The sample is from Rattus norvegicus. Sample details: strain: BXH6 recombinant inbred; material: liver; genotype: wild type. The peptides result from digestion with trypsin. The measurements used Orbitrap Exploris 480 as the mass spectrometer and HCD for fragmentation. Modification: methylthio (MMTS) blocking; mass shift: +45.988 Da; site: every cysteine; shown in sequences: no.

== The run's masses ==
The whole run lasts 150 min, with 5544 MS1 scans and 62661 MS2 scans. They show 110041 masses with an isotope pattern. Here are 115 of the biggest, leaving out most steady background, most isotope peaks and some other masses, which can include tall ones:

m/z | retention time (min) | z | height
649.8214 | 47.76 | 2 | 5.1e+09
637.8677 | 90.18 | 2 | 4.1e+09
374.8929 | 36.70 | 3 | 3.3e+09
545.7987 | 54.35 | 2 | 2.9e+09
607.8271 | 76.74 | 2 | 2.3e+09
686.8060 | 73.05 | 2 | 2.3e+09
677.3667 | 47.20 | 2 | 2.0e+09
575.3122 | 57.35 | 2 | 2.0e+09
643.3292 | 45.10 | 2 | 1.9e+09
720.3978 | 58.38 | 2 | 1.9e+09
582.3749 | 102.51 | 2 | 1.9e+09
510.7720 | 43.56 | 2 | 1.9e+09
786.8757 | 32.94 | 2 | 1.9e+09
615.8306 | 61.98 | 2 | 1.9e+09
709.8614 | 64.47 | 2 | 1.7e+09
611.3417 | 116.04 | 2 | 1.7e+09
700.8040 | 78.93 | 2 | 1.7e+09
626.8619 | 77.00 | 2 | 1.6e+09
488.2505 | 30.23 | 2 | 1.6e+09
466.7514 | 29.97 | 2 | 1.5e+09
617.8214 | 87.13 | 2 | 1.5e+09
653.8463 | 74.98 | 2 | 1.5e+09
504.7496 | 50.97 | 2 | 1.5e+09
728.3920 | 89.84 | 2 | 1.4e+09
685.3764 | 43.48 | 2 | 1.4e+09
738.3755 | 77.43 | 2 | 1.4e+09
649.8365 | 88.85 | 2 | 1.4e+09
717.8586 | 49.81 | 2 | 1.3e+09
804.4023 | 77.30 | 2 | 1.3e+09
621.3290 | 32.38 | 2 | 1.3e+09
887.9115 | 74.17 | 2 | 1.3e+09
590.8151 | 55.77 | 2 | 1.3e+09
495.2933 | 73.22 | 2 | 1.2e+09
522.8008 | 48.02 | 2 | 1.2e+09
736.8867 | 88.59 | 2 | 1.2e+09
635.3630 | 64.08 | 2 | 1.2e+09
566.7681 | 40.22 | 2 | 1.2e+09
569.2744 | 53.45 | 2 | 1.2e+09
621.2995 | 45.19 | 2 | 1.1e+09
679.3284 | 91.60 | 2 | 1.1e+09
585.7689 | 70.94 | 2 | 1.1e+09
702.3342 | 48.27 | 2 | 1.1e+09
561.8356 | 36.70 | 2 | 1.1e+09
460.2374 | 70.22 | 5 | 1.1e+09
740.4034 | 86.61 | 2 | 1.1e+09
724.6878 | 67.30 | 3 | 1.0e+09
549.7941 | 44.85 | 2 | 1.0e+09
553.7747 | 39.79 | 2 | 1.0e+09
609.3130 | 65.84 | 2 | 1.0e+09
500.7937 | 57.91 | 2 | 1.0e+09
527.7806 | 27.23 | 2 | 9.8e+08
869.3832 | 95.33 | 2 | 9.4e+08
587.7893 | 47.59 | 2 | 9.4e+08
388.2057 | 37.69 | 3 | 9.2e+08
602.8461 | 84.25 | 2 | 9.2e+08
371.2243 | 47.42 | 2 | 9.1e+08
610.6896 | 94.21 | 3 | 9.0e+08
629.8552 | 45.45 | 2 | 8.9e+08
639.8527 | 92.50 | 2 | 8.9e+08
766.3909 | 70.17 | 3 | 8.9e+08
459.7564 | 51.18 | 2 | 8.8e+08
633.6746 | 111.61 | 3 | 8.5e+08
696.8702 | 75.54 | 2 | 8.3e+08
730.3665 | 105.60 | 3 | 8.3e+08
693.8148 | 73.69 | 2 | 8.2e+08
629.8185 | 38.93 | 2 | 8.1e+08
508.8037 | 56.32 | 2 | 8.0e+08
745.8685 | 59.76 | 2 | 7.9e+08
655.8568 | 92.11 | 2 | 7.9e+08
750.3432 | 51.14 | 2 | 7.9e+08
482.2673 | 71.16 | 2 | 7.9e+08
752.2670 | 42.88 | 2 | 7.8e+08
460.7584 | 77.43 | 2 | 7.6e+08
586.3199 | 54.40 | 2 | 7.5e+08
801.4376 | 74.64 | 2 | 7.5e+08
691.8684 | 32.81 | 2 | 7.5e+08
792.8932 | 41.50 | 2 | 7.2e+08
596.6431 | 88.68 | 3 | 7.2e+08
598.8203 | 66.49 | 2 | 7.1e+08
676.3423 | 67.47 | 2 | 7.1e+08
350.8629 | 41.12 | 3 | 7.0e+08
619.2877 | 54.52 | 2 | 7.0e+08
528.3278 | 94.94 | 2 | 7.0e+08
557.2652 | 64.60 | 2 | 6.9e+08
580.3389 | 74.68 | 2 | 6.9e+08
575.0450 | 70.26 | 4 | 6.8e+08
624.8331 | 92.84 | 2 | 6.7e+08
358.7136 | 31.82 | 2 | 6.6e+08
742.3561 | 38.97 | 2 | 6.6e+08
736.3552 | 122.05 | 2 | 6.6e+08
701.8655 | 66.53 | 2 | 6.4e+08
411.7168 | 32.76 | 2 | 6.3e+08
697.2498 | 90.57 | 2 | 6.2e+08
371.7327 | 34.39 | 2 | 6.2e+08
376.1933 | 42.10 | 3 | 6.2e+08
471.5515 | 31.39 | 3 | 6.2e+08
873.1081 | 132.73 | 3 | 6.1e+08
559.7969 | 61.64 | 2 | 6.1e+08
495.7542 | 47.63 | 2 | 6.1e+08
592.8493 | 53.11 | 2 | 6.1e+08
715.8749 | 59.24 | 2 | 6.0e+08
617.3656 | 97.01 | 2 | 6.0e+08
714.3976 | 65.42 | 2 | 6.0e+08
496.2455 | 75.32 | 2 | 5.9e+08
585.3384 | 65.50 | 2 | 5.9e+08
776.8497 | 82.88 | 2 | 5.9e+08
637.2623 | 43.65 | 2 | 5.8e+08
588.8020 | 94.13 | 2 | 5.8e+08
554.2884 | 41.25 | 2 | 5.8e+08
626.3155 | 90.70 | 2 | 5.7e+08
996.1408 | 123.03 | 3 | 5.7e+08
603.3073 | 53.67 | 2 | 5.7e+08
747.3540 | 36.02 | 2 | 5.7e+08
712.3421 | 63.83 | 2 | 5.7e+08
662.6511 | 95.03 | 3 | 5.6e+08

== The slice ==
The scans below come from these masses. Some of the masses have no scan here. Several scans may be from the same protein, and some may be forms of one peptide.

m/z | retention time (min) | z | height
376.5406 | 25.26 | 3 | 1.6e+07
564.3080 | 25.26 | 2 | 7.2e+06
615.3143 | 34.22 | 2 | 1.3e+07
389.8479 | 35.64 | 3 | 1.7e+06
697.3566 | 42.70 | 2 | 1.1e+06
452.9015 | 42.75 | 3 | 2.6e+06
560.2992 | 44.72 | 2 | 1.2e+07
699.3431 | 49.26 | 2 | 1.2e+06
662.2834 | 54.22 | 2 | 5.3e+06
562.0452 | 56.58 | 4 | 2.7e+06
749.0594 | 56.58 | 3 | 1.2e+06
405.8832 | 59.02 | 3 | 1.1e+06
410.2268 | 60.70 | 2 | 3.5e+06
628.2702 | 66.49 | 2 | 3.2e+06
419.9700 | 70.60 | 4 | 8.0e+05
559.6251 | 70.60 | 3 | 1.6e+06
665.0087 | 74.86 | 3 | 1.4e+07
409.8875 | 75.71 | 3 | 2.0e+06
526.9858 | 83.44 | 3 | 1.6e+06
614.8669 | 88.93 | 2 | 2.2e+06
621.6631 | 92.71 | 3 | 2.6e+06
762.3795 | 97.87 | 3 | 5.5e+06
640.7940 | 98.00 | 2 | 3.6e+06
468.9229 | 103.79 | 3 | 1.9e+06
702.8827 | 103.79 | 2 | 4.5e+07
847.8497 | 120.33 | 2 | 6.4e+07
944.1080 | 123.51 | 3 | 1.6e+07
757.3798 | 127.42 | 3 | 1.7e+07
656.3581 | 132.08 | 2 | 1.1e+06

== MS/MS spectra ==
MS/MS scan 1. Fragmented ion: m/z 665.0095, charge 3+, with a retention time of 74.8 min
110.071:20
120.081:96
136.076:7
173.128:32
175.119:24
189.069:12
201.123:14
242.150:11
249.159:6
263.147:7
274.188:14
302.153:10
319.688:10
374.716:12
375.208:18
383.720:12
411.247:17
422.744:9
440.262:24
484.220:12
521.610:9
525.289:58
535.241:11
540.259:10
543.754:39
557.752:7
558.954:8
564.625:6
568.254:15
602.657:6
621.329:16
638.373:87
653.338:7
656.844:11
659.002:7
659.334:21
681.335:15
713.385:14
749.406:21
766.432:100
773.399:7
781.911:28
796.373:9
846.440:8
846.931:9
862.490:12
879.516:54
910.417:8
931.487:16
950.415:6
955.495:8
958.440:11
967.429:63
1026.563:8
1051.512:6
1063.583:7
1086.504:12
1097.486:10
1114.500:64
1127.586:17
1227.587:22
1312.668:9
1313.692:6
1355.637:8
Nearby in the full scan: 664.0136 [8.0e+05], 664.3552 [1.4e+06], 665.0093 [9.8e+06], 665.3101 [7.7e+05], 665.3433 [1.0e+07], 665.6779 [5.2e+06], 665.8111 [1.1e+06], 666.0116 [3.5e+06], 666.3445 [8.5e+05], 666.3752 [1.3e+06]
Peak annotations: 110.071 immonium H | 120.081 immonium F | 175.119 y1 | 189.069 b2 | 242.150 internal LQ | 263.147 y4^2+ | 274.188 y2 | 302.153 b3 | 319.688 y5^2+ | 375.208 y6-NH3^2+ | 383.720 y6^2+ | 411.247 y3 | 440.262 y7^2+ | 484.220 b9^2+ | 525.289 y4 | 540.259 a5 | 557.752 b10^2+ | 564.625 y14^3+ | 568.254 b5 | 621.329 y16^3+ | 638.373 y5 | 656.844 y11^2+ | 659.002 p-H2O^3+ | 659.334 p-NH3^3+ | 681.335 b6 | 713.385 y12^2+ | 749.406 y6-NH3 | 766.432 y6 | 773.399 y13-NH3^2+ | 781.911 y13^2+ | 796.373 b7 | 846.440 y14^2+ | 862.490 y7-NH3 | 879.516 y7 | 910.417 b8 | 931.487 y16^2+ | 950.415 b9-NH3 | 967.429 b9 | 1086.504 a10 | 1114.500 b10 | 1227.587 b11 | 1312.668 y11 | 1355.637 b12
ID: MGLEHIDNGFLQLNHVR
Certainty: 0.99
From: Peroxisomal acyl-coenzyme A oxidase 2 (Acox2, P97562)

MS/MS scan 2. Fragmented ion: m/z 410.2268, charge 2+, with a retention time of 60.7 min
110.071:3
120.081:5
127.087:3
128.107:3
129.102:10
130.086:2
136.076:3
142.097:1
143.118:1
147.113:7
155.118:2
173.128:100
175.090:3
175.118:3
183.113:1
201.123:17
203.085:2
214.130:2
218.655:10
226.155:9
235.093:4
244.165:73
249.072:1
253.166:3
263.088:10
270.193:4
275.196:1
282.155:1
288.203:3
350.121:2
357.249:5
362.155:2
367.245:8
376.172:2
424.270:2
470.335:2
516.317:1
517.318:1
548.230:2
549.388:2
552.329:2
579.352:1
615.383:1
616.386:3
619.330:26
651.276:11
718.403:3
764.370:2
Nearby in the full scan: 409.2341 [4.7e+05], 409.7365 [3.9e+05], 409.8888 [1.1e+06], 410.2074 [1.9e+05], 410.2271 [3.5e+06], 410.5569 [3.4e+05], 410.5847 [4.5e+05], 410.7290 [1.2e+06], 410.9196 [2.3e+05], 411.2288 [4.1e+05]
Peak annotations: 129.102 y1-H2O | 130.086 y1-NH3 | 147.113 y1 | 173.128 a2 | 183.113 b2-H2O | 201.123 b2 | 226.155 y2-H2O | 235.093 internal CL-CO | 244.165 y2 | 249.072 internal VC | 263.088 internal CL | 350.121 b3 | 357.249 y3 | 362.155 internal VCL | 376.172 internal CLI | 470.335 y4 | 619.330 y5 | 718.403 y6
ID: TVCLIPK
Certainty: 0.99
From: Glycine cleavage system P protein (Gldc, D4A5Q9)

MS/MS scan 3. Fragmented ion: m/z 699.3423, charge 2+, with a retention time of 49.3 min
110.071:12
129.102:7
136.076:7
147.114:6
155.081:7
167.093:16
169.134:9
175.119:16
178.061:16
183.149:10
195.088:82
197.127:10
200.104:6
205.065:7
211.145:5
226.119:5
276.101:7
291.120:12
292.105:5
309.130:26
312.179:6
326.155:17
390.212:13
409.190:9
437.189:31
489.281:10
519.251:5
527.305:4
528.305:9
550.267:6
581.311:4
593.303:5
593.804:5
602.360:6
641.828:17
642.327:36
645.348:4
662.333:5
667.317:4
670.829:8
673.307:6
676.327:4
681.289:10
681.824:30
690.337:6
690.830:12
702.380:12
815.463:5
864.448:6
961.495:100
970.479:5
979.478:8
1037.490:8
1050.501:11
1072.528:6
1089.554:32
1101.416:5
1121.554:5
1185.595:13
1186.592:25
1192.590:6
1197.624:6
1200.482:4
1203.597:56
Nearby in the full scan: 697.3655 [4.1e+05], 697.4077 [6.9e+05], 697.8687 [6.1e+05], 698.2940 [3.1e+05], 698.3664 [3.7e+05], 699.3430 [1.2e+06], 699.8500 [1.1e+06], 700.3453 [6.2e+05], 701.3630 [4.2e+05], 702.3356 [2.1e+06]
Peak annotations: 110.071 immonium H | 167.093 a2 | 175.119 y1 | 195.088 b2 | 226.119 internal QP | 291.120 b3-H2O | 292.105 b3-NH3 | 309.130 b3 | 390.212 y4 | 437.189 b4 | 489.281 y5 | 602.360 y6 | 670.829 y12^2+ | 690.337 p-H2O^2+ | 690.830 p-NH3^2+ | 864.448 y8 | 961.495 y9 | 1072.528 y10-NH3 | 1089.554 y10 | 1185.595 y11-H2O | 1203.597 y11
ID: GHNQPCLLVGTGR
Certainty: 0.99
From: Multifunctional protein CAD (Cad, A0A8I5ZMM2)

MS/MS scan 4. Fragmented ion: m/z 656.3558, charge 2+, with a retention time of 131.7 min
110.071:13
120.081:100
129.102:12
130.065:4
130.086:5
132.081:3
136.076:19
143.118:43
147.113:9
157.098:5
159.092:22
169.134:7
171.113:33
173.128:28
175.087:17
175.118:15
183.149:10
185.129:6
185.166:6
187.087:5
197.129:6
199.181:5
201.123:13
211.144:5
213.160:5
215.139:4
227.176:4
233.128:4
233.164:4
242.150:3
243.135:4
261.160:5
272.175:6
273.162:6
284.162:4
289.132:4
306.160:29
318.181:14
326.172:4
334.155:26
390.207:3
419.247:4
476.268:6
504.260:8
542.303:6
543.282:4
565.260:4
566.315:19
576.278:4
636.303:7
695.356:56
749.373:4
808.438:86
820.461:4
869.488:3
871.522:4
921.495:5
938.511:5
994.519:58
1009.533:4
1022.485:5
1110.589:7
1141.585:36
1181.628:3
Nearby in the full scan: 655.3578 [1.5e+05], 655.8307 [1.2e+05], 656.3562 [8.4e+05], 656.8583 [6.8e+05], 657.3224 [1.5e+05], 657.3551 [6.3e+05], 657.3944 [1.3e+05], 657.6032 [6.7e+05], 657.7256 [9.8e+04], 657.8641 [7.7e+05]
Peak annotations: 120.081 immonium F | 143.118 a2 | 159.092 immonium W | 171.113 b2 | 175.118 y1 | 215.139 internal IE-CO | 233.164 internal FI-CO | 243.135 internal IE | 261.160 internal FI | 289.132 y2-NH3 | 306.160 y2 | 318.181 b3 | 334.155 internal FW | 419.247 y3 | 476.268 a4 | 504.260 b4 | 566.315 y4 | 576.278 internal FWIE | 695.356 y5 | 808.438 y6 | 994.519 y7 | 1141.585 y8
ID: AVFWIEFIMR
Certainty: 0.90
From: UDP-glucuronosyltransferase 2B2 (Ugt2b, P08541)

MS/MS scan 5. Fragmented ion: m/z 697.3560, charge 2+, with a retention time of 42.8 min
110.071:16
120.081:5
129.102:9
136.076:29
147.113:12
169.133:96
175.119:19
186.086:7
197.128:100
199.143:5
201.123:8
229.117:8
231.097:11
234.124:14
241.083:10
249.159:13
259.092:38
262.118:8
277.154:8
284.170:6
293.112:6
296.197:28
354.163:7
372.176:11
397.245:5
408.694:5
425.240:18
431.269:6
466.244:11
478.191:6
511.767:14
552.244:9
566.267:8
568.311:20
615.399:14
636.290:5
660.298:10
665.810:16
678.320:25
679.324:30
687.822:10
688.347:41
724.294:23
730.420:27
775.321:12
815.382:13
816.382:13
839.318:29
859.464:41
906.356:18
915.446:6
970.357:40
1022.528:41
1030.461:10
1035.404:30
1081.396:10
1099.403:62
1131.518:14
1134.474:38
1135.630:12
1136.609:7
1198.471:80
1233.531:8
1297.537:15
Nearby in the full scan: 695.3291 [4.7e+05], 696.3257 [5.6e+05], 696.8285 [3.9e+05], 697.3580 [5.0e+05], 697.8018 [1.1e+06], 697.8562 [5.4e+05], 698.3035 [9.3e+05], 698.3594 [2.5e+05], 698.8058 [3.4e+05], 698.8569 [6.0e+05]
Peak annotations: 136.076 immonium Y | 175.119 y1 | 231.097 a2 | 241.083 b2-H2O | 259.092 b2 | 354.163 b3-H2O | 372.176 b3 | 431.269 y3 | 511.767 y8^2+ | 568.311 y9^2+ | 615.399 y5 | 688.347 p-H2O^2+ | 730.420 y6 | 859.464 y7 | 1022.528 y8
ID: EELYEDAIQKR
Certainty: 0.99
From: Peroxisomal acyl-coenzyme A oxidase 2 (Acox2, P97562)

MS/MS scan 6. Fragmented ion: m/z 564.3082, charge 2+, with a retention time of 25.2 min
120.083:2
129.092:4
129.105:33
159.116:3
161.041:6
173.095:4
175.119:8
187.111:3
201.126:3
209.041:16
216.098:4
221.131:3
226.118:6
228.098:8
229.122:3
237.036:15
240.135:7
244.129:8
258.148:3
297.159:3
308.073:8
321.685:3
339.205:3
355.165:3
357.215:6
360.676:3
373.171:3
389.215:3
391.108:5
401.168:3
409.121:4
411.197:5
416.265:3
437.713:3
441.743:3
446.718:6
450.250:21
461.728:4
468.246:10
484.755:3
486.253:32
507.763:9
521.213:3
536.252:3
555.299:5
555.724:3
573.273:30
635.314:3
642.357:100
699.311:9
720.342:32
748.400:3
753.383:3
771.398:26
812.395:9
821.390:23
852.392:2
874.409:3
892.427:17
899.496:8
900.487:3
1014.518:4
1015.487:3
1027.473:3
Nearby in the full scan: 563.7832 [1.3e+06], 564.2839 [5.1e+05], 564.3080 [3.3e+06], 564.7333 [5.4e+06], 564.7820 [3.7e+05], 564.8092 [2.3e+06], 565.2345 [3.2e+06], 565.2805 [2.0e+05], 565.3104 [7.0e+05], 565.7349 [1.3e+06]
Peak annotations: 175.119 y1 | 201.126 a2 | 229.122 b2 | 244.129 internal DK | 321.685 y5^2+ | 339.205 b3-H2O | 357.215 b3 | 373.171 internal DKE | 416.265 y3 | 441.743 y7-NH3^2+ | 450.250 y7^2+ | 468.246 b4-H2O | 486.253 b4 | 507.763 y8^2+ | 555.299 p-H2O^2+ | 642.357 y5 | 753.383 y6-H2O | 771.398 y6 | 899.496 y7 | 1014.518 y8
ID: LDKEPEIQR
Certainty: 0.99
From: Peroxisomal acyl-coenzyme A oxidase 2 (Acox2, P97562)
Probably mixed in: SCATFSSSHR, charge 2, m/z 564.73; its peaks: 237.036 b2 | 308.073 b3 | 409.121 b4 | 573.273 y5 | 720.342 y6 | 821.390 y7 | 892.427 y8

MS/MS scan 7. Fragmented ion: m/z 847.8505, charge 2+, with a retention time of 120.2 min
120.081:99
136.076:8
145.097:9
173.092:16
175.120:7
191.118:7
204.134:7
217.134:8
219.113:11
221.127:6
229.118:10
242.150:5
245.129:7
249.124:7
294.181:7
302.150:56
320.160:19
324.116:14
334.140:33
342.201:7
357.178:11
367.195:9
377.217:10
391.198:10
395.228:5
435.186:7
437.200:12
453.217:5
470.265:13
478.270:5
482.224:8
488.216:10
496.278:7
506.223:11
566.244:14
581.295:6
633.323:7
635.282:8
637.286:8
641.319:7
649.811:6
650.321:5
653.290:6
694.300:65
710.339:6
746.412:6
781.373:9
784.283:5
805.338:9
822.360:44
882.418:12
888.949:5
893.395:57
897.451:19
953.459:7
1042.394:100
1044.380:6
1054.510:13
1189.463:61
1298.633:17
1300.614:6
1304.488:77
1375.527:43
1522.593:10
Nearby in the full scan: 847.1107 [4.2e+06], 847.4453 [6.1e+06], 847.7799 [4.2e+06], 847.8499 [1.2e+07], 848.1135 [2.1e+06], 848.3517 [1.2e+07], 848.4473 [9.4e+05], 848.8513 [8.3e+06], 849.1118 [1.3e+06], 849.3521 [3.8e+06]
Peak annotations: 120.081 immonium F | 145.097 a2 | 173.092 b2 | 175.120 y1 | 191.118 internal FA-CO | 219.113 internal FA | 221.127 internal TF-CO | 249.124 internal TF | 302.150 b3-H2O | 320.160 b3 | 324.116 y2 | 334.140 internal FAD | 391.198 b4 | 435.186 internal TFAD | 437.200 y3 | 488.216 b5-H2O | 506.223 b5 | 566.244 y4 | 635.282 b6-H2O | 637.286 y5 | 653.290 b6 | 694.300 y6 | 784.283 b7-H2O | 805.338 y7-NH3 | 822.360 y7 | 893.395 y8 | 1042.394 y9 | 1189.463 y10 | 1304.488 y11 | 1375.527 y12 | 1522.593 y13
ID: ATFADFCAQGAEICR
Certainty: 0.99
From: Peroxisomal acyl-coenzyme A oxidase 2 (Acox2, P97562)

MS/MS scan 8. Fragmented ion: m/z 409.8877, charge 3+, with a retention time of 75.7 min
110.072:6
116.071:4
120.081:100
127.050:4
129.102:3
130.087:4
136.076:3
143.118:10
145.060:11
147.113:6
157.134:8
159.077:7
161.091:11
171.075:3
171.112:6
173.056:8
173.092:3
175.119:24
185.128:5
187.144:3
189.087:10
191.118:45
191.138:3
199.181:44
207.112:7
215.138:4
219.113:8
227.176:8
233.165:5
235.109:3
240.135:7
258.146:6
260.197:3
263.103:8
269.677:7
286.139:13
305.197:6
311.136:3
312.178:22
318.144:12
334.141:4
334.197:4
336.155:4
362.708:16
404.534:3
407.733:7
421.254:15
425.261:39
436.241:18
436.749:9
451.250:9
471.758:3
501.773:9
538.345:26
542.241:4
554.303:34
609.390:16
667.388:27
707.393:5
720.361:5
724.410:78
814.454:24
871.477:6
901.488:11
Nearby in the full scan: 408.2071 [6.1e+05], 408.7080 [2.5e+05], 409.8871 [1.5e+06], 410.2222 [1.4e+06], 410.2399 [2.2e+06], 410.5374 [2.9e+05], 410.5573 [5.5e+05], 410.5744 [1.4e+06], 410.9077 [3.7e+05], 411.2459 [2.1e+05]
Peak annotations: 110.072 immonium H | 145.060 a2 | 173.056 b2 | 175.119 y1 | 258.146 a3 | 269.677 y4^2+ | 286.139 b3 | 305.197 y5^2+ | 312.178 y2 | 425.261 y3 | 436.241 y7^2+ | 471.758 y8^2+ | 538.345 y4 | 609.390 y5 | 871.477 y7
ID: DGLALCALIHR
Certainty: 0.90
From: a variant or close relative of Alpha-actinin-4 (Actn4, Q9QXQ0)
Probably mixed in: LITSFLELHR, charge 3, m/z 410.24; its peaks: 227.176 b2 | 554.303 y4 | 667.388 y5 | 814.454 y6 | 901.488 y7

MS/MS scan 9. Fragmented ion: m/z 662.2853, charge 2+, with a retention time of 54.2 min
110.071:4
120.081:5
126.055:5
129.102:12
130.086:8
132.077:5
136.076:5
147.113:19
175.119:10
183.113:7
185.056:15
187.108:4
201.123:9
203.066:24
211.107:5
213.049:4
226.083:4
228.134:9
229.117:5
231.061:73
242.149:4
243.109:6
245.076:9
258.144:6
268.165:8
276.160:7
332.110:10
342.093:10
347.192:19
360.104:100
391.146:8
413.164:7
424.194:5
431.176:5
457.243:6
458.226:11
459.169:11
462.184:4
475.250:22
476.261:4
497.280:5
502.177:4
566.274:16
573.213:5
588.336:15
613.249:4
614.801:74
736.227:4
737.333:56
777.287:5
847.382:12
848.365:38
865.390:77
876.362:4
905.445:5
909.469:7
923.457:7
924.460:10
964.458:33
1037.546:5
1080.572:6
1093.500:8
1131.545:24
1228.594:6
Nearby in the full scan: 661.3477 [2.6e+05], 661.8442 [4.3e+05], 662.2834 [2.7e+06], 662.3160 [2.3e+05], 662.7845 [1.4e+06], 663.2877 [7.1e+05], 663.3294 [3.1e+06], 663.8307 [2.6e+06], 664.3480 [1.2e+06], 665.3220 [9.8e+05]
Peak annotations: 129.102 y1-H2O | 130.086 y1-NH3 | 147.113 y1 | 201.123 internal EV-CO | 203.066 a2 | 211.107 internal EV-H2O | 213.049 b2-H2O | 228.134 internal VQ | 229.117 internal EV | 231.061 b2 | 242.149 internal IQ | 245.076 internal DE | 258.144 y2-H2O | 332.110 a3 | 342.093 b3-H2O | 347.192 y3 | 360.104 b3 | 391.146 internal QCI | 424.194 y7-H2O^2+ | 431.176 a4 | 457.243 y4-H2O | 458.226 y4-NH3 | 459.169 b4 | 462.184 internal CIQA | 475.250 y4 | 588.336 y5 | 736.227 b6 | 737.333 y6 | 847.382 y7-H2O | 848.365 y7-NH3 | 865.390 y7 | 964.458 y8 | 1093.500 y9
ID: DDEVQCIQAEK
Certainty: 0.99
From: RNA helicase (Rig1, A0A8I6GKW7)

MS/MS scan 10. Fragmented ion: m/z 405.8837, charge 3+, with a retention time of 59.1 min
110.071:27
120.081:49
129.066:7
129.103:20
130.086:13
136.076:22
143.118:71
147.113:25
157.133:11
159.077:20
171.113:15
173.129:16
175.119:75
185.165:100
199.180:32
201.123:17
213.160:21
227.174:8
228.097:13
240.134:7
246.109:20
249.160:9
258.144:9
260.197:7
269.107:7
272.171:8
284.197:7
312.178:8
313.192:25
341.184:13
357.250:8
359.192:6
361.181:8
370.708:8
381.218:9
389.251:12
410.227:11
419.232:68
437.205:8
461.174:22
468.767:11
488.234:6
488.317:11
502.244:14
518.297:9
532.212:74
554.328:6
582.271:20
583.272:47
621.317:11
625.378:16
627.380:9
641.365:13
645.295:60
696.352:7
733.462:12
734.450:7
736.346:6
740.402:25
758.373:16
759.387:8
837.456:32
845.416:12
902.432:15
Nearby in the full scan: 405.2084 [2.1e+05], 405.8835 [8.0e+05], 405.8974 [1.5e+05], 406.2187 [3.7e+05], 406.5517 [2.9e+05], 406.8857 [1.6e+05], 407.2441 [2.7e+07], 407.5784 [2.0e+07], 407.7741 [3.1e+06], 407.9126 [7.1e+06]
Peak annotations: 110.071 immonium H | 175.119 y1 | 185.165 a2 | 213.160 b2 | 228.097 internal TGS-H2O | 240.134 internal VTG-H2O | 246.109 internal TGS | 258.144 internal VTG | 312.178 y2 | 359.192 internal TGSL | 461.174 y3 | 502.244 y9^2+ | 532.212 y4 | 645.295 y5 | 758.373 y6 | 845.416 y7 | 902.432 y8
ID: LVTGSLLACHR
Certainty: 0.99
From: ubiquitinyl hydrolase 1 (Usp24, A0A8I6A2B7)

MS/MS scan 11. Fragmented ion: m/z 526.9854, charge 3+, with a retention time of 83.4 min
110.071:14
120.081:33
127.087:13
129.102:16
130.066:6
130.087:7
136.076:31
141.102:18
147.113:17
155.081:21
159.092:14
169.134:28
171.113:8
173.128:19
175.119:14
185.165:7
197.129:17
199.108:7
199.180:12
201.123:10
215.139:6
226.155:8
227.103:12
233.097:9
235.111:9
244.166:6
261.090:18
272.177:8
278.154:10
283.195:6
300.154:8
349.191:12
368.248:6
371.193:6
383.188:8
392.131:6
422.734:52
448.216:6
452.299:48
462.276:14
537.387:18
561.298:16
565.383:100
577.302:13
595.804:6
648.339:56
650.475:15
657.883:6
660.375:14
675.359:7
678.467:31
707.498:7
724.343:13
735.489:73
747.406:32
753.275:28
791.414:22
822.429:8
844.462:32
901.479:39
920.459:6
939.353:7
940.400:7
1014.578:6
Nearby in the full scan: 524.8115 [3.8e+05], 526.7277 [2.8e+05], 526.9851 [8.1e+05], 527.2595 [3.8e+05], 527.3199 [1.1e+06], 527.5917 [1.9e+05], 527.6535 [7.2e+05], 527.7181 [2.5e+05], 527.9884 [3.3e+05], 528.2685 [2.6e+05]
Peak annotations: 127.087 internal GP-CO | 129.102 y1-H2O | 130.087 y1-NH3 | 147.113 y1 | 155.081 internal GP | 169.134 internal PV-CO | 171.113 internal LG | 197.129 internal PV | 278.154 y2 | 283.195 b5^2+ | 300.154 internal ADI | 349.191 y3 | 368.248 b7^2+ | 371.193 internal ADIA | 422.734 y8^2+ | 452.299 b4 | 462.276 y4 | 537.387 a5 | 565.383 b5 | 577.302 y5 | 648.339 y6 | 650.475 a6 | 678.467 b6 | 707.498 a7 | 735.489 b7 | 747.406 y7 | 844.462 y8 | 901.479 y9
ID: RPVVILGPVADIAMK
Certainty: 0.99
From: Tight junction protein 3 (Tjp3, D3Z8G7)

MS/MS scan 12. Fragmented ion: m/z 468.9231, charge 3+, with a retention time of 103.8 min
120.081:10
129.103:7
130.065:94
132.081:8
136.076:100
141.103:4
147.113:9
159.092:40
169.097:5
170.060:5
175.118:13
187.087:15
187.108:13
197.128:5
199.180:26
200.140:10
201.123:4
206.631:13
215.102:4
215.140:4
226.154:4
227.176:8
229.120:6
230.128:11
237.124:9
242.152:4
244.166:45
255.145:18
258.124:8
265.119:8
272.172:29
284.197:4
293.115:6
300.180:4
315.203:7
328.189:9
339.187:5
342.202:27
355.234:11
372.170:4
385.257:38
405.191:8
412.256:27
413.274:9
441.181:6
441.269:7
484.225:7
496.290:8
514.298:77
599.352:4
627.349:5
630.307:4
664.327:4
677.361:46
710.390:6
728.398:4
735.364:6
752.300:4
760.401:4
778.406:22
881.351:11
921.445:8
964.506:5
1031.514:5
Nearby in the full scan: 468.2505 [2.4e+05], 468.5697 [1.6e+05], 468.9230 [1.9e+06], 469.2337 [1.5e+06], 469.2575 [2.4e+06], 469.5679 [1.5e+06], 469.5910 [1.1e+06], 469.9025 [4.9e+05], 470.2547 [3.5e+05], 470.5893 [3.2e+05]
Peak annotations: 136.076 immonium Y | 159.092 immonium W | 175.118 y1 | 187.108 internal DV-CO | 199.180 a2 | 201.123 internal LD-CO | 215.102 internal DV | 227.176 b2 | 229.120 internal LD | 237.124 internal TY-CO | 255.145 y2-NH3 | 265.119 internal TY | 272.172 y2 | 293.115 internal YE | 328.189 internal LDV | 339.187 y5^2+ | 342.202 b3 | 385.257 y3 | 413.274 a4 | 441.269 b4 | 496.290 y4-H2O | 514.298 y4 | 599.352 a5 | 627.349 b5 | 677.361 y5 | 710.390 b6-H2O | 728.398 b6 | 760.401 y6-H2O | 778.406 y6
ID: LLDVWTYELPR
Certainty: 0.99
From: UDP-glucuronosyltransferase 2B2 (Ugt2b, P08541)

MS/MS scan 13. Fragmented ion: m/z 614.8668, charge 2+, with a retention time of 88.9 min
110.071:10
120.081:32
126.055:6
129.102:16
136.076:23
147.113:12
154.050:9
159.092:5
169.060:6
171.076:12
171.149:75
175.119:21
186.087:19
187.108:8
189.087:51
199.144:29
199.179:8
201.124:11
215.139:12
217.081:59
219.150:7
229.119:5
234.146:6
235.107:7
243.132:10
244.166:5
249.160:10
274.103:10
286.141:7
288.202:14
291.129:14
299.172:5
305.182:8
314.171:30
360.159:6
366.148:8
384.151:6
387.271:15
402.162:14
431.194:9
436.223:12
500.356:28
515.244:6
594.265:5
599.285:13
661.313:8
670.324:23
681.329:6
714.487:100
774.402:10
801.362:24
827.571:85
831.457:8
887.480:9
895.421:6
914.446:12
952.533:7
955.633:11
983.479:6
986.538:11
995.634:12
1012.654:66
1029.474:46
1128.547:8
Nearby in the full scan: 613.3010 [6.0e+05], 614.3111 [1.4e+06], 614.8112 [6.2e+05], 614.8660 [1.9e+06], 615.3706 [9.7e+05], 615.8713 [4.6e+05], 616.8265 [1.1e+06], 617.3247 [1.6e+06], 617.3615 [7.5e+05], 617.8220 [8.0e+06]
Peak annotations: 175.119 y1 | 186.087 internal GQ | 189.087 a2 | 215.139 internal LT | 217.081 b2 | 274.103 b3 | 288.202 y2 | 299.172 internal GQL | 384.151 b4-H2O | 387.271 y3 | 402.162 b4 | 500.356 y4 | 515.244 b5 | 714.487 y6 | 827.571 y7 | 955.633 y8 | 995.634 y9-NH3 | 1012.654 y9
ID: SEGQLTLLVLR
Certainty: 0.99
From: Tight junction protein 3 (Tjp3, D3Z8G7)

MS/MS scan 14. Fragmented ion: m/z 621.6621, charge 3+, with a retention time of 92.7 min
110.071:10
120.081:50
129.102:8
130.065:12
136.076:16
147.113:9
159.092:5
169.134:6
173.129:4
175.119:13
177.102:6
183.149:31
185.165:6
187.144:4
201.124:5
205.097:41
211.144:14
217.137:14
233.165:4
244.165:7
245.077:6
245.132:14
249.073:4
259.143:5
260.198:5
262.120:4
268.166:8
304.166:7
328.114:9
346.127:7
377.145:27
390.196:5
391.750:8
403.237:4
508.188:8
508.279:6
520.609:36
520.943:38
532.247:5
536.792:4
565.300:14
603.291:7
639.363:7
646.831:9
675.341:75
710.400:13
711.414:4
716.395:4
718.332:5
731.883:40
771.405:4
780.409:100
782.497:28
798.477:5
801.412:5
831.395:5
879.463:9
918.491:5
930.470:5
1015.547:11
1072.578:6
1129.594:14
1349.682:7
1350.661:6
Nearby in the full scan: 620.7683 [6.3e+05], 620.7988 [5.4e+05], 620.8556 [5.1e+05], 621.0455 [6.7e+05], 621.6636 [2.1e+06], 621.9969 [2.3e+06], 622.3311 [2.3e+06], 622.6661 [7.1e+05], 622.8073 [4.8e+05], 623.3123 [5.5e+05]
Peak annotations: 110.071 immonium H | 120.081 immonium F | 136.076 immonium Y | 175.119 y1 | 177.102 a2 | 183.149 internal PL-CO | 205.097 b2 | 211.144 internal PL | 268.166 internal PLG | 304.166 b3 | 508.279 y9^2+ | 520.609 y15^3+ | 520.943 y15^3+ isotope | 536.792 y10^2+ | 565.300 y11^2+ | 639.363 y5 | 646.831 y12^2+ | 675.341 y13^2+ | 710.400 y6 | 731.883 y14^2+ | 780.409 y15^2+ | 918.491 y8 | 1015.547 y9 | 1072.578 y10 | 1129.594 y11 | 1349.682 y13
ID: FGVPLGYGGPHAAFFAVR
Certainty: 0.99
From: Glycine cleavage system P protein (Gldc, D4A5Q9)

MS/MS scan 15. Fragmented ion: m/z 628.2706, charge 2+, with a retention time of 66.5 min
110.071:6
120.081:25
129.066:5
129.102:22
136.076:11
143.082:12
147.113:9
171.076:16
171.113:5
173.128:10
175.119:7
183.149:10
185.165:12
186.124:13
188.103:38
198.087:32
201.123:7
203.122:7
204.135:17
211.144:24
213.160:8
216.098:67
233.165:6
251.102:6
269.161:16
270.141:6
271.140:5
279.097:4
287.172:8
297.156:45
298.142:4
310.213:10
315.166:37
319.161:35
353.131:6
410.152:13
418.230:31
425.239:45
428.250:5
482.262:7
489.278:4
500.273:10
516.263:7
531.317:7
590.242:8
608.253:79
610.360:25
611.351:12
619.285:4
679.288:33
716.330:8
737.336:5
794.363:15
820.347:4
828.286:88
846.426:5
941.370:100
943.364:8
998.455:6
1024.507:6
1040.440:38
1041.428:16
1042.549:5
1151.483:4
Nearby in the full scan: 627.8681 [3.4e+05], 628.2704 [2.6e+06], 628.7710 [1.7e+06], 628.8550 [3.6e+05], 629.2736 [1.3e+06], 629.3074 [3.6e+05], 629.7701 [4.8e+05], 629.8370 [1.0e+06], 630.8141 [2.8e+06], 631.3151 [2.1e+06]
Peak annotations: 129.102 y1-H2O | 147.113 y1 | 173.128 internal TV-CO | 185.165 internal VI-CO | 186.124 y2-H2O | 188.103 a2 | 198.087 b2-H2O | 201.123 internal TV | 204.135 y2 | 213.160 internal VI | 216.098 b2 | 287.172 a3 | 297.156 b3-H2O | 298.142 b3-NH3 | 315.166 b3 | 353.131 y3 | 410.152 y4 | 428.250 b4 | 590.242 y6-H2O | 608.253 y6 | 679.288 y7 | 828.286 y8 | 941.370 y9 | 1040.440 y10
ID: NTVICAPTGCGK
Certainty: 0.99
From: RNA helicase (Rig1, A0A8I6GKW7)

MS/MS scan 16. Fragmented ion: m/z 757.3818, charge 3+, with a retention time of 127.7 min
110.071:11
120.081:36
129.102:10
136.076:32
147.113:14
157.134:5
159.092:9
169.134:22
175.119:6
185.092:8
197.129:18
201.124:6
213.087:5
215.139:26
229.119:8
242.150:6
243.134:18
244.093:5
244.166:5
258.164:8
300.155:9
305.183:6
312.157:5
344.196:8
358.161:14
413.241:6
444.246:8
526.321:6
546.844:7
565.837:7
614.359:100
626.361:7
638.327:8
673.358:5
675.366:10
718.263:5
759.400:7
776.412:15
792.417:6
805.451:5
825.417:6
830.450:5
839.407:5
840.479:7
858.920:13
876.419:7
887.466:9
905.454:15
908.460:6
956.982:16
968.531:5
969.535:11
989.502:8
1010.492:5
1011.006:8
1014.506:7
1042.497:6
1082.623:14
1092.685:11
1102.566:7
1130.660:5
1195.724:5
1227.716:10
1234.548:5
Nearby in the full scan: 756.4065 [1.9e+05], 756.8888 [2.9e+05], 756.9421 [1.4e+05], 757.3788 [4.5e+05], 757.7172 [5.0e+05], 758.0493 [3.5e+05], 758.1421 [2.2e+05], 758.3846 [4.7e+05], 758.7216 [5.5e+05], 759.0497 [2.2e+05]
Peak annotations: 110.071 immonium H | 129.102 y1-H2O | 147.113 y1 | 201.124 y4-NH3^2+ | 215.139 a2 | 243.134 b2 | 305.183 y3 | 312.157 internal DPV | 358.161 b3 | 626.361 y6 | 638.327 y17^3+ | 840.479 y8 | 858.920 y15^2+ | 908.460 y16^2+ | 956.982 y17^2+ | 969.535 y9 | 1010.492 b18-NH3^2+ | 1014.506 y18^2+ | 1082.623 y10 | 1195.724 y11
ID: LEDPVCENEILETLHAIASK
Certainty: 0.90
From: Glycine cleavage system P protein (Gldc, D4A5Q9)

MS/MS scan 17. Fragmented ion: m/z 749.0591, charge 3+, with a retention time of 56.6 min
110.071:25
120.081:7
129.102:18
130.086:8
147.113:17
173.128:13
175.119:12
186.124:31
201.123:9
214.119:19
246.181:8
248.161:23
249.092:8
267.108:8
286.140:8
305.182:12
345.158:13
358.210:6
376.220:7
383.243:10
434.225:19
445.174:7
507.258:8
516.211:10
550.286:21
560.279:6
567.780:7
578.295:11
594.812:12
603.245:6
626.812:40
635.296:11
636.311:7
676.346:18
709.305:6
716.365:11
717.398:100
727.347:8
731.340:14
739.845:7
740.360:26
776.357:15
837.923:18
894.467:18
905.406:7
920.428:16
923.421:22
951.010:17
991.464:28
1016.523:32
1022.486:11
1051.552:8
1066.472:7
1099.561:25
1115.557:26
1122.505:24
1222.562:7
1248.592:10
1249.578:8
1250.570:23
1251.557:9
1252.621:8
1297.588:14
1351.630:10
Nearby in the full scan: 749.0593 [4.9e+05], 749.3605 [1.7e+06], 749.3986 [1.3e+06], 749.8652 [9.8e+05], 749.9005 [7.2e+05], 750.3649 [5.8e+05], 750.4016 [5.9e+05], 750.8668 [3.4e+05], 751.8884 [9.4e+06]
Peak annotations: 110.071 immonium H | 175.119 y1 | 186.124 a2 | 214.119 b2 | 345.158 b3 | 550.286 y9^2+ | 837.923 y14^2+ | 894.467 y15^2+ | 951.010 y16^2+ | 1016.523 y17^2+ | 1099.561 y9
ID: NVMLLSTIHHDQPMKPLDR
Certainty: 0.90
From: UDP-glucuronosyltransferase 2B2 (Ugt2b, P08541)

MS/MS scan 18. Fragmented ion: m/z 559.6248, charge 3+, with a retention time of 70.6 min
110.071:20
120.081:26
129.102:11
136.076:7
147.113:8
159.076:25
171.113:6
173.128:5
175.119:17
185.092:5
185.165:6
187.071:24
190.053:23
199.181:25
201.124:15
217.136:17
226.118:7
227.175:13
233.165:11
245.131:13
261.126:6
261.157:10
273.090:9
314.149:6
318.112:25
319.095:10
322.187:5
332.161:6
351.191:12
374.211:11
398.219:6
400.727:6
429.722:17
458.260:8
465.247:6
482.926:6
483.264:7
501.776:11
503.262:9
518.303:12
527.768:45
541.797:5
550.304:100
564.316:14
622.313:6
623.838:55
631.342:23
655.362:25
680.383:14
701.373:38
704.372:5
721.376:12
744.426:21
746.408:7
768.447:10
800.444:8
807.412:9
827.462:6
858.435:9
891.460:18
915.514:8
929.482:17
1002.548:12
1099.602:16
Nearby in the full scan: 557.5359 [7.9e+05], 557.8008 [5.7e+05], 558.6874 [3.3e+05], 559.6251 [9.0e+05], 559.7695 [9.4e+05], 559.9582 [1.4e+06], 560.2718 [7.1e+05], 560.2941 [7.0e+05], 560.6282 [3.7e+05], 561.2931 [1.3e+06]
Peak annotations: 110.071 immonium H | 120.081 immonium F | 159.076 a2 | 175.119 y1 | 185.092 internal PS | 187.071 b2 | 217.136 internal ML-CO | 233.165 internal LF-CO | 245.131 internal ML | 261.157 internal LF | 314.149 internal FPS-H2O | 318.112 b3 | 332.161 internal FPS | 398.219 internal FIH | 458.260 y7^2+ | 501.776 y8^2+ | 518.303 y4 | 550.304 y9^2+ | 623.838 y10^2+ | 655.362 y5 | 680.383 y11^2+ | 768.447 y6 | 915.514 y7 | 1002.548 y8 | 1099.602 y9
ID: DAMLFPSFIHSQKR
Certainty: 0.99
From: Catalase (Cat, P04762)

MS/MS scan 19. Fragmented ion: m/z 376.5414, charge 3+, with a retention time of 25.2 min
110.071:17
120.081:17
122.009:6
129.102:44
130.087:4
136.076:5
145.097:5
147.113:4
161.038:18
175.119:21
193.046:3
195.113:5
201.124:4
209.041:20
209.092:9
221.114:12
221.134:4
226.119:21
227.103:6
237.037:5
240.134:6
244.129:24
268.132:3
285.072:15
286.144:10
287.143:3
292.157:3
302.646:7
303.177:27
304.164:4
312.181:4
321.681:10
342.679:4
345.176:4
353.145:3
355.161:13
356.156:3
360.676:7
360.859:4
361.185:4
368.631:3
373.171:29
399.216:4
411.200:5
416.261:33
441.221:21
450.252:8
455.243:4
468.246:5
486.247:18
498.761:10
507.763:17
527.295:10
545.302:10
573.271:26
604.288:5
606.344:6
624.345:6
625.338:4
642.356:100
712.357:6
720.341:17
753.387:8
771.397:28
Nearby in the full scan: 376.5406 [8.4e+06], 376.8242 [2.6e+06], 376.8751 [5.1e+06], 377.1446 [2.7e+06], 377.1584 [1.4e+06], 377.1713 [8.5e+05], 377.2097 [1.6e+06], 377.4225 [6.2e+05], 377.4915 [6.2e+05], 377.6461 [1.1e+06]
Same neutral mass as scan 6, at another charge and at about the same time. The peaks in common include that scan's y1, y3, y5, y5^2+, y6, y7^2+ and y8^2+.
Peak annotations: 175.119 y1 | 201.124 a2 | 209.092 internal EP-H2O | 227.103 internal EP | 244.129 internal DK | 292.157 b5^2+ | 303.177 y2 | 321.681 y5^2+ | 355.161 internal DKE-H2O | 373.171 internal DKE | 416.261 y3 | 450.252 y7^2+ | 468.246 b4-H2O | 498.761 y8-H2O^2+ | 507.763 y8^2+ | 527.295 y4-H2O | 545.302 y4 | 624.345 y5-H2O | 642.356 y5 | 712.357 b6 | 753.387 y6-H2O | 771.397 y6
ID: LDKEPEIQR
Certainty: 0.99
From: Peroxisomal acyl-coenzyme A oxidase 2 (Acox2, P97562)

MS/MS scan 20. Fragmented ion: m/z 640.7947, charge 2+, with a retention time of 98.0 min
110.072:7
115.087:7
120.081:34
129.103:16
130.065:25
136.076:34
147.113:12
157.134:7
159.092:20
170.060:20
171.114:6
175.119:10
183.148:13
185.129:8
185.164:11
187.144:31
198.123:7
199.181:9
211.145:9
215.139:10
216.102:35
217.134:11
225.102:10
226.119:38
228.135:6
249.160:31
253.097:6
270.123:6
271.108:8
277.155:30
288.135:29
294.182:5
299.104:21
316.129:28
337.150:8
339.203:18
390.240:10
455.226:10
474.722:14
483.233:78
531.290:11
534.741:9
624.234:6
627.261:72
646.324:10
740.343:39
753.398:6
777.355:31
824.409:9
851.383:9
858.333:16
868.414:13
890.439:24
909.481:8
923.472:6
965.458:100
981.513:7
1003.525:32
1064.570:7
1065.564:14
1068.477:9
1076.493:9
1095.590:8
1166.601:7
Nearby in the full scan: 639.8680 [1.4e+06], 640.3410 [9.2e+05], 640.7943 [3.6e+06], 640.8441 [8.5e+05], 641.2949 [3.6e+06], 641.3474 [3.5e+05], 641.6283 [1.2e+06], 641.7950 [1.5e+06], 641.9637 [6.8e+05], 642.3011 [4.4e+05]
Peak annotations: 120.081 immonium F | 129.103 y1-H2O | 147.113 y1 | 159.092 immonium W | 183.148 internal LP-CO | 198.123 internal PQ-CO | 211.145 internal LP | 226.119 internal PQ | 277.155 y2-NH3 | 288.135 a2 | 294.182 y2 | 316.129 b2 | 339.203 internal PQL | 474.722 y8-NH3^2+ | 483.233 y8^2+ | 627.261 y5 | 740.343 y6 | 851.383 y7-NH3 | 965.458 y8 | 1076.493 y9-H2O
ID: WEPQLPSCFK
Certainty: 0.99
From: Complement component receptor 1-like protein (Cr1l, Q63135)
Probably mixed in: YLLLMDLQDR, charge 2, m/z 640.34; its peaks: 175.119 y1 | 390.240 b3 | 531.290 y4 | 777.355 y6 | 890.439 y7 | 1003.525 y8

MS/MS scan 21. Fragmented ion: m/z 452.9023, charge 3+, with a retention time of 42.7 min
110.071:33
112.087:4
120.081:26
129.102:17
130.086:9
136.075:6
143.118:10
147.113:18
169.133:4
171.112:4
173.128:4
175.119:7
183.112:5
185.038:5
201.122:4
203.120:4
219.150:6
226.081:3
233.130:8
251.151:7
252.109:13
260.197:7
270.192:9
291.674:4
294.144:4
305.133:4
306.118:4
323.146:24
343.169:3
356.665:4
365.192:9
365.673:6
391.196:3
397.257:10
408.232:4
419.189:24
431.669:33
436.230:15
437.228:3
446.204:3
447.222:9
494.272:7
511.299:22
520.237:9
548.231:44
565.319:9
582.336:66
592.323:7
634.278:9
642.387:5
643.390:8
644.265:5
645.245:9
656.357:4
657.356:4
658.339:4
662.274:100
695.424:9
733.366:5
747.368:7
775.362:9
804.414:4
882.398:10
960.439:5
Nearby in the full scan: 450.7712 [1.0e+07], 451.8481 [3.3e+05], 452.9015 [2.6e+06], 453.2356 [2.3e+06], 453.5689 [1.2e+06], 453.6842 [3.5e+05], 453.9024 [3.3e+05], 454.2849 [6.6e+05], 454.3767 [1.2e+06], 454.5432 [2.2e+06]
Peak annotations: 110.071 immonium H | 112.087 immonium R-NH3 | 129.102 y1-H2O | 130.086 y1-NH3 | 147.113 y1 | 251.151 internal HL | 252.109 internal NH | 260.197 y2 | 270.192 b2 | 291.674 y5^2+ | 323.146 internal ANH | 365.192 internal NHL | 391.196 a3 | 397.257 y3 | 419.189 b3 | 436.230 internal IANH | 447.222 p-NH3^3+ | 494.272 y4-NH3 | 511.299 y4 | 520.237 a4 | 548.231 b4 | 582.336 y5 | 634.278 a5 | 644.265 b5-H2O | 645.245 b5-NH3 | 662.274 b5 | 695.424 y6 | 747.368 a6 | 775.362 b6 | 960.439 b8
ID: RLCENIANHLK
Certainty: 0.99
From: Catalase (Cat, P04762)

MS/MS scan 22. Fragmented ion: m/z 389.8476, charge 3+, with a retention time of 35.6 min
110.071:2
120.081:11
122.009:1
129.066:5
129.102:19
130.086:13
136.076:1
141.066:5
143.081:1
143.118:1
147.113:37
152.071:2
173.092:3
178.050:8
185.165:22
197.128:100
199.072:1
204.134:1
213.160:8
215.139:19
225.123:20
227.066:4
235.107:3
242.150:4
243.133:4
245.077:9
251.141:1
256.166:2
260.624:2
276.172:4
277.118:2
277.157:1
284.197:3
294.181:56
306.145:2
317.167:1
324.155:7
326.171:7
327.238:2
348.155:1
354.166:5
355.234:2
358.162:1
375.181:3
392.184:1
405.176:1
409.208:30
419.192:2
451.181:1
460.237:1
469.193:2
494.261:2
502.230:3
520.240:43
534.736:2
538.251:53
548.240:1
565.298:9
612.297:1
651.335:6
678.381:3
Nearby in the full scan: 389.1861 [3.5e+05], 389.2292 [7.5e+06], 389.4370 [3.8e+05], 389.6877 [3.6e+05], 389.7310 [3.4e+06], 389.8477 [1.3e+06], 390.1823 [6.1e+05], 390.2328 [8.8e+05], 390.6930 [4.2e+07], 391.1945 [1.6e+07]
Peak annotations: 110.071 immonium H | 129.102 y1-H2O | 130.086 y1-NH3 | 136.076 immonium Y | 147.113 y1 | 204.134 y2 | 375.181 y7^2+ | 460.237 y9^2+ | 534.736 y10^2+ | 538.251 y5-NH3 | 612.297 y6
ID: VCGLHGTSYGK
Certainty: 0.70
Runners-up: EDPSSNKDFK selected as M+1 (0.05); something else (0.25)
More than one peptide fits the precursor and some of the fragments.
From: Protein mono-ADP-ribosyltransferase PARP12 (Parp12, A6IET7), if the peptide is right

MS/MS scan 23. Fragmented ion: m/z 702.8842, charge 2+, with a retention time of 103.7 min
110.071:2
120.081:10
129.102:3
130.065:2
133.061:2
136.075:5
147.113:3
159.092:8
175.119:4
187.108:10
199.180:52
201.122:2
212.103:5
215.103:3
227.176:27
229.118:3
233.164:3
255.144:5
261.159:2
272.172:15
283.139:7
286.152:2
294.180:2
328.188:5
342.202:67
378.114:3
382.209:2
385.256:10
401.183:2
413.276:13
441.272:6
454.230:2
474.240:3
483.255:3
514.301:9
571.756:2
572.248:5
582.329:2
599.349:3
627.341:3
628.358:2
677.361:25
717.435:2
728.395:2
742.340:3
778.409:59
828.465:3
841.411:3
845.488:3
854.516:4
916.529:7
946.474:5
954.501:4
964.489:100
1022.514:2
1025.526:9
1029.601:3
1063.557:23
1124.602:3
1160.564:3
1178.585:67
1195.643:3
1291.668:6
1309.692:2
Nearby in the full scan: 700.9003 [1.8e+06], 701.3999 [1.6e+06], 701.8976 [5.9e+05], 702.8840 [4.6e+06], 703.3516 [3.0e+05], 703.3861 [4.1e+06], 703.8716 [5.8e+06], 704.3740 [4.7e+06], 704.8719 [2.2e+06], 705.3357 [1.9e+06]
Same neutral mass as scan 12, in a different charge state and at about the same time. Recurring here: scan 12's b4, b6, y1, y2, y3, y4, y5 and y6.
Peak annotations: 136.075 immonium Y | 159.092 immonium W | 175.119 y1 | 187.108 internal DV-CO | 199.180 a2 | 201.122 internal LD-CO | 215.103 internal DV | 227.176 b2 | 229.118 internal LD | 255.144 y2-NH3 | 272.172 y2 | 286.152 internal VW | 328.188 internal LDV | 342.202 b3 | 385.256 y3 | 401.183 internal DVW | 413.276 a4 | 441.272 b4 | 474.240 y7-NH3^2+ | 514.301 y4 | 677.361 y5 | 728.395 b6 | 778.409 y6 | 946.474 y7-H2O | 964.489 y7 | 1063.557 y8 | 1160.564 y9-H2O | 1178.585 y9 | 1291.668 y10
ID: LLDVWTYELPR
Certainty: 0.99
From: UDP-glucuronosyltransferase 2B2 (Ugt2b, P08541)
Probably mixed in: CDIIAQGIVMAVK, charge 2, m/z 703.87; its peaks: 147.113 y1 | 378.114 b3 | 717.435 y7 | 845.488 y8 | 916.529 y9

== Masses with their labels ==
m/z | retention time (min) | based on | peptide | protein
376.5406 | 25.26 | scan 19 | LDKEPEIQR | Acox2
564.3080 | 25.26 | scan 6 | LDKEPEIQR | Acox2
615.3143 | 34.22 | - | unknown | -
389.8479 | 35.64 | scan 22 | VCGLHGTSYGK (uncertain) | Parp12, if the peptide is right
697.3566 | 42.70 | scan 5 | EELYEDAIQKR | Acox2
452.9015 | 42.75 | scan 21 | RLCENIANHLK | Cat
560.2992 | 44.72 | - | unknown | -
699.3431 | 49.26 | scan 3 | GHNQPCLLVGTGR | Cad
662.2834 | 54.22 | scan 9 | DDEVQCIQAEK | Rig1
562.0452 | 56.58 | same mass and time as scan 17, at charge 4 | NVMLLSTIHHDQPMKPLDR | Ugt2b
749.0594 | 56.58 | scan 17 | NVMLLSTIHHDQPMKPLDR | Ugt2b
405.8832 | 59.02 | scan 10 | LVTGSLLACHR | Usp24
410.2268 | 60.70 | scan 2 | TVCLIPK | Gldc
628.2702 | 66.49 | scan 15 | NTVICAPTGCGK | Rig1
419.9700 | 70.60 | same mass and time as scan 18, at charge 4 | DAMLFPSFIHSQKR | Cat
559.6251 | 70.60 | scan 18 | DAMLFPSFIHSQKR | Cat
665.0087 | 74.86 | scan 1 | MGLEHIDNGFLQLNHVR | Acox2
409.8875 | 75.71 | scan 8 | DGLALCALIHR | a variant or close relative of Actn4
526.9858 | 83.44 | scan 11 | RPVVILGPVADIAMK | Tjp3
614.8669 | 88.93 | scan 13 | SEGQLTLLVLR | Tjp3
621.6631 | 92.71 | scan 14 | FGVPLGYGGPHAAFFAVR | Gldc
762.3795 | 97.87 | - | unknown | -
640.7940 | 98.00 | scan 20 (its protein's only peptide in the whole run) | WEPQLPSCFK | Cr1l (rests on one peptide)
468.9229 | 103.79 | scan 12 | LLDVWTYELPR | Ugt2b
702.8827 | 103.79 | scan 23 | LLDVWTYELPR | Ugt2b
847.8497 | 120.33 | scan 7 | ATFADFCAQGAEICR | Acox2
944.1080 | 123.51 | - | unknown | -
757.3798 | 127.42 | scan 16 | LEDPVCENEILETLHAIASK | Gldc
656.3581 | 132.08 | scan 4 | AVFWIEFIMR | Ugt2b

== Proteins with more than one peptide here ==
- Scans 1, 5, 6, 7 and 19: 4 peptides of Peroxisomal acyl-coenzyme A oxidase 2 (Acox2, P97562). These scans cover residues 74-84, 245-261, 395-409 and 562-570 of its 681 residues.
- Scans 2, 14 and 16: 3 peptides of Glycine cleavage system P protein (Gldc, D4A5Q9). These scans cover residues 111-130, 324-341 and 646-652 of its 939 residues.
- Scans 4, 12, 17 and 23: 3 peptides of UDP-glucuronosyltransferase 2B2 (Ugt2b, P08541). These scans cover residues 93-103 and 442-470 of its 530 residues.
- Scans 9 and 15: 2 peptides of RNA helicase (Rig1, A0A8I6GKW7). These scans cover residues 35-45 and 260-271 of its 926 residues.
- Scans 11 and 13: 2 peptides of Tight junction protein 3 (Tjp3, D3Z8G7). These scans cover residues 261-271 and 620-634 of its 911 residues.
- Scans 18 and 21: 2 peptides of Catalase (Cat, P04762). These scans cover residues 157-170 and 458-468 of its 527 residues.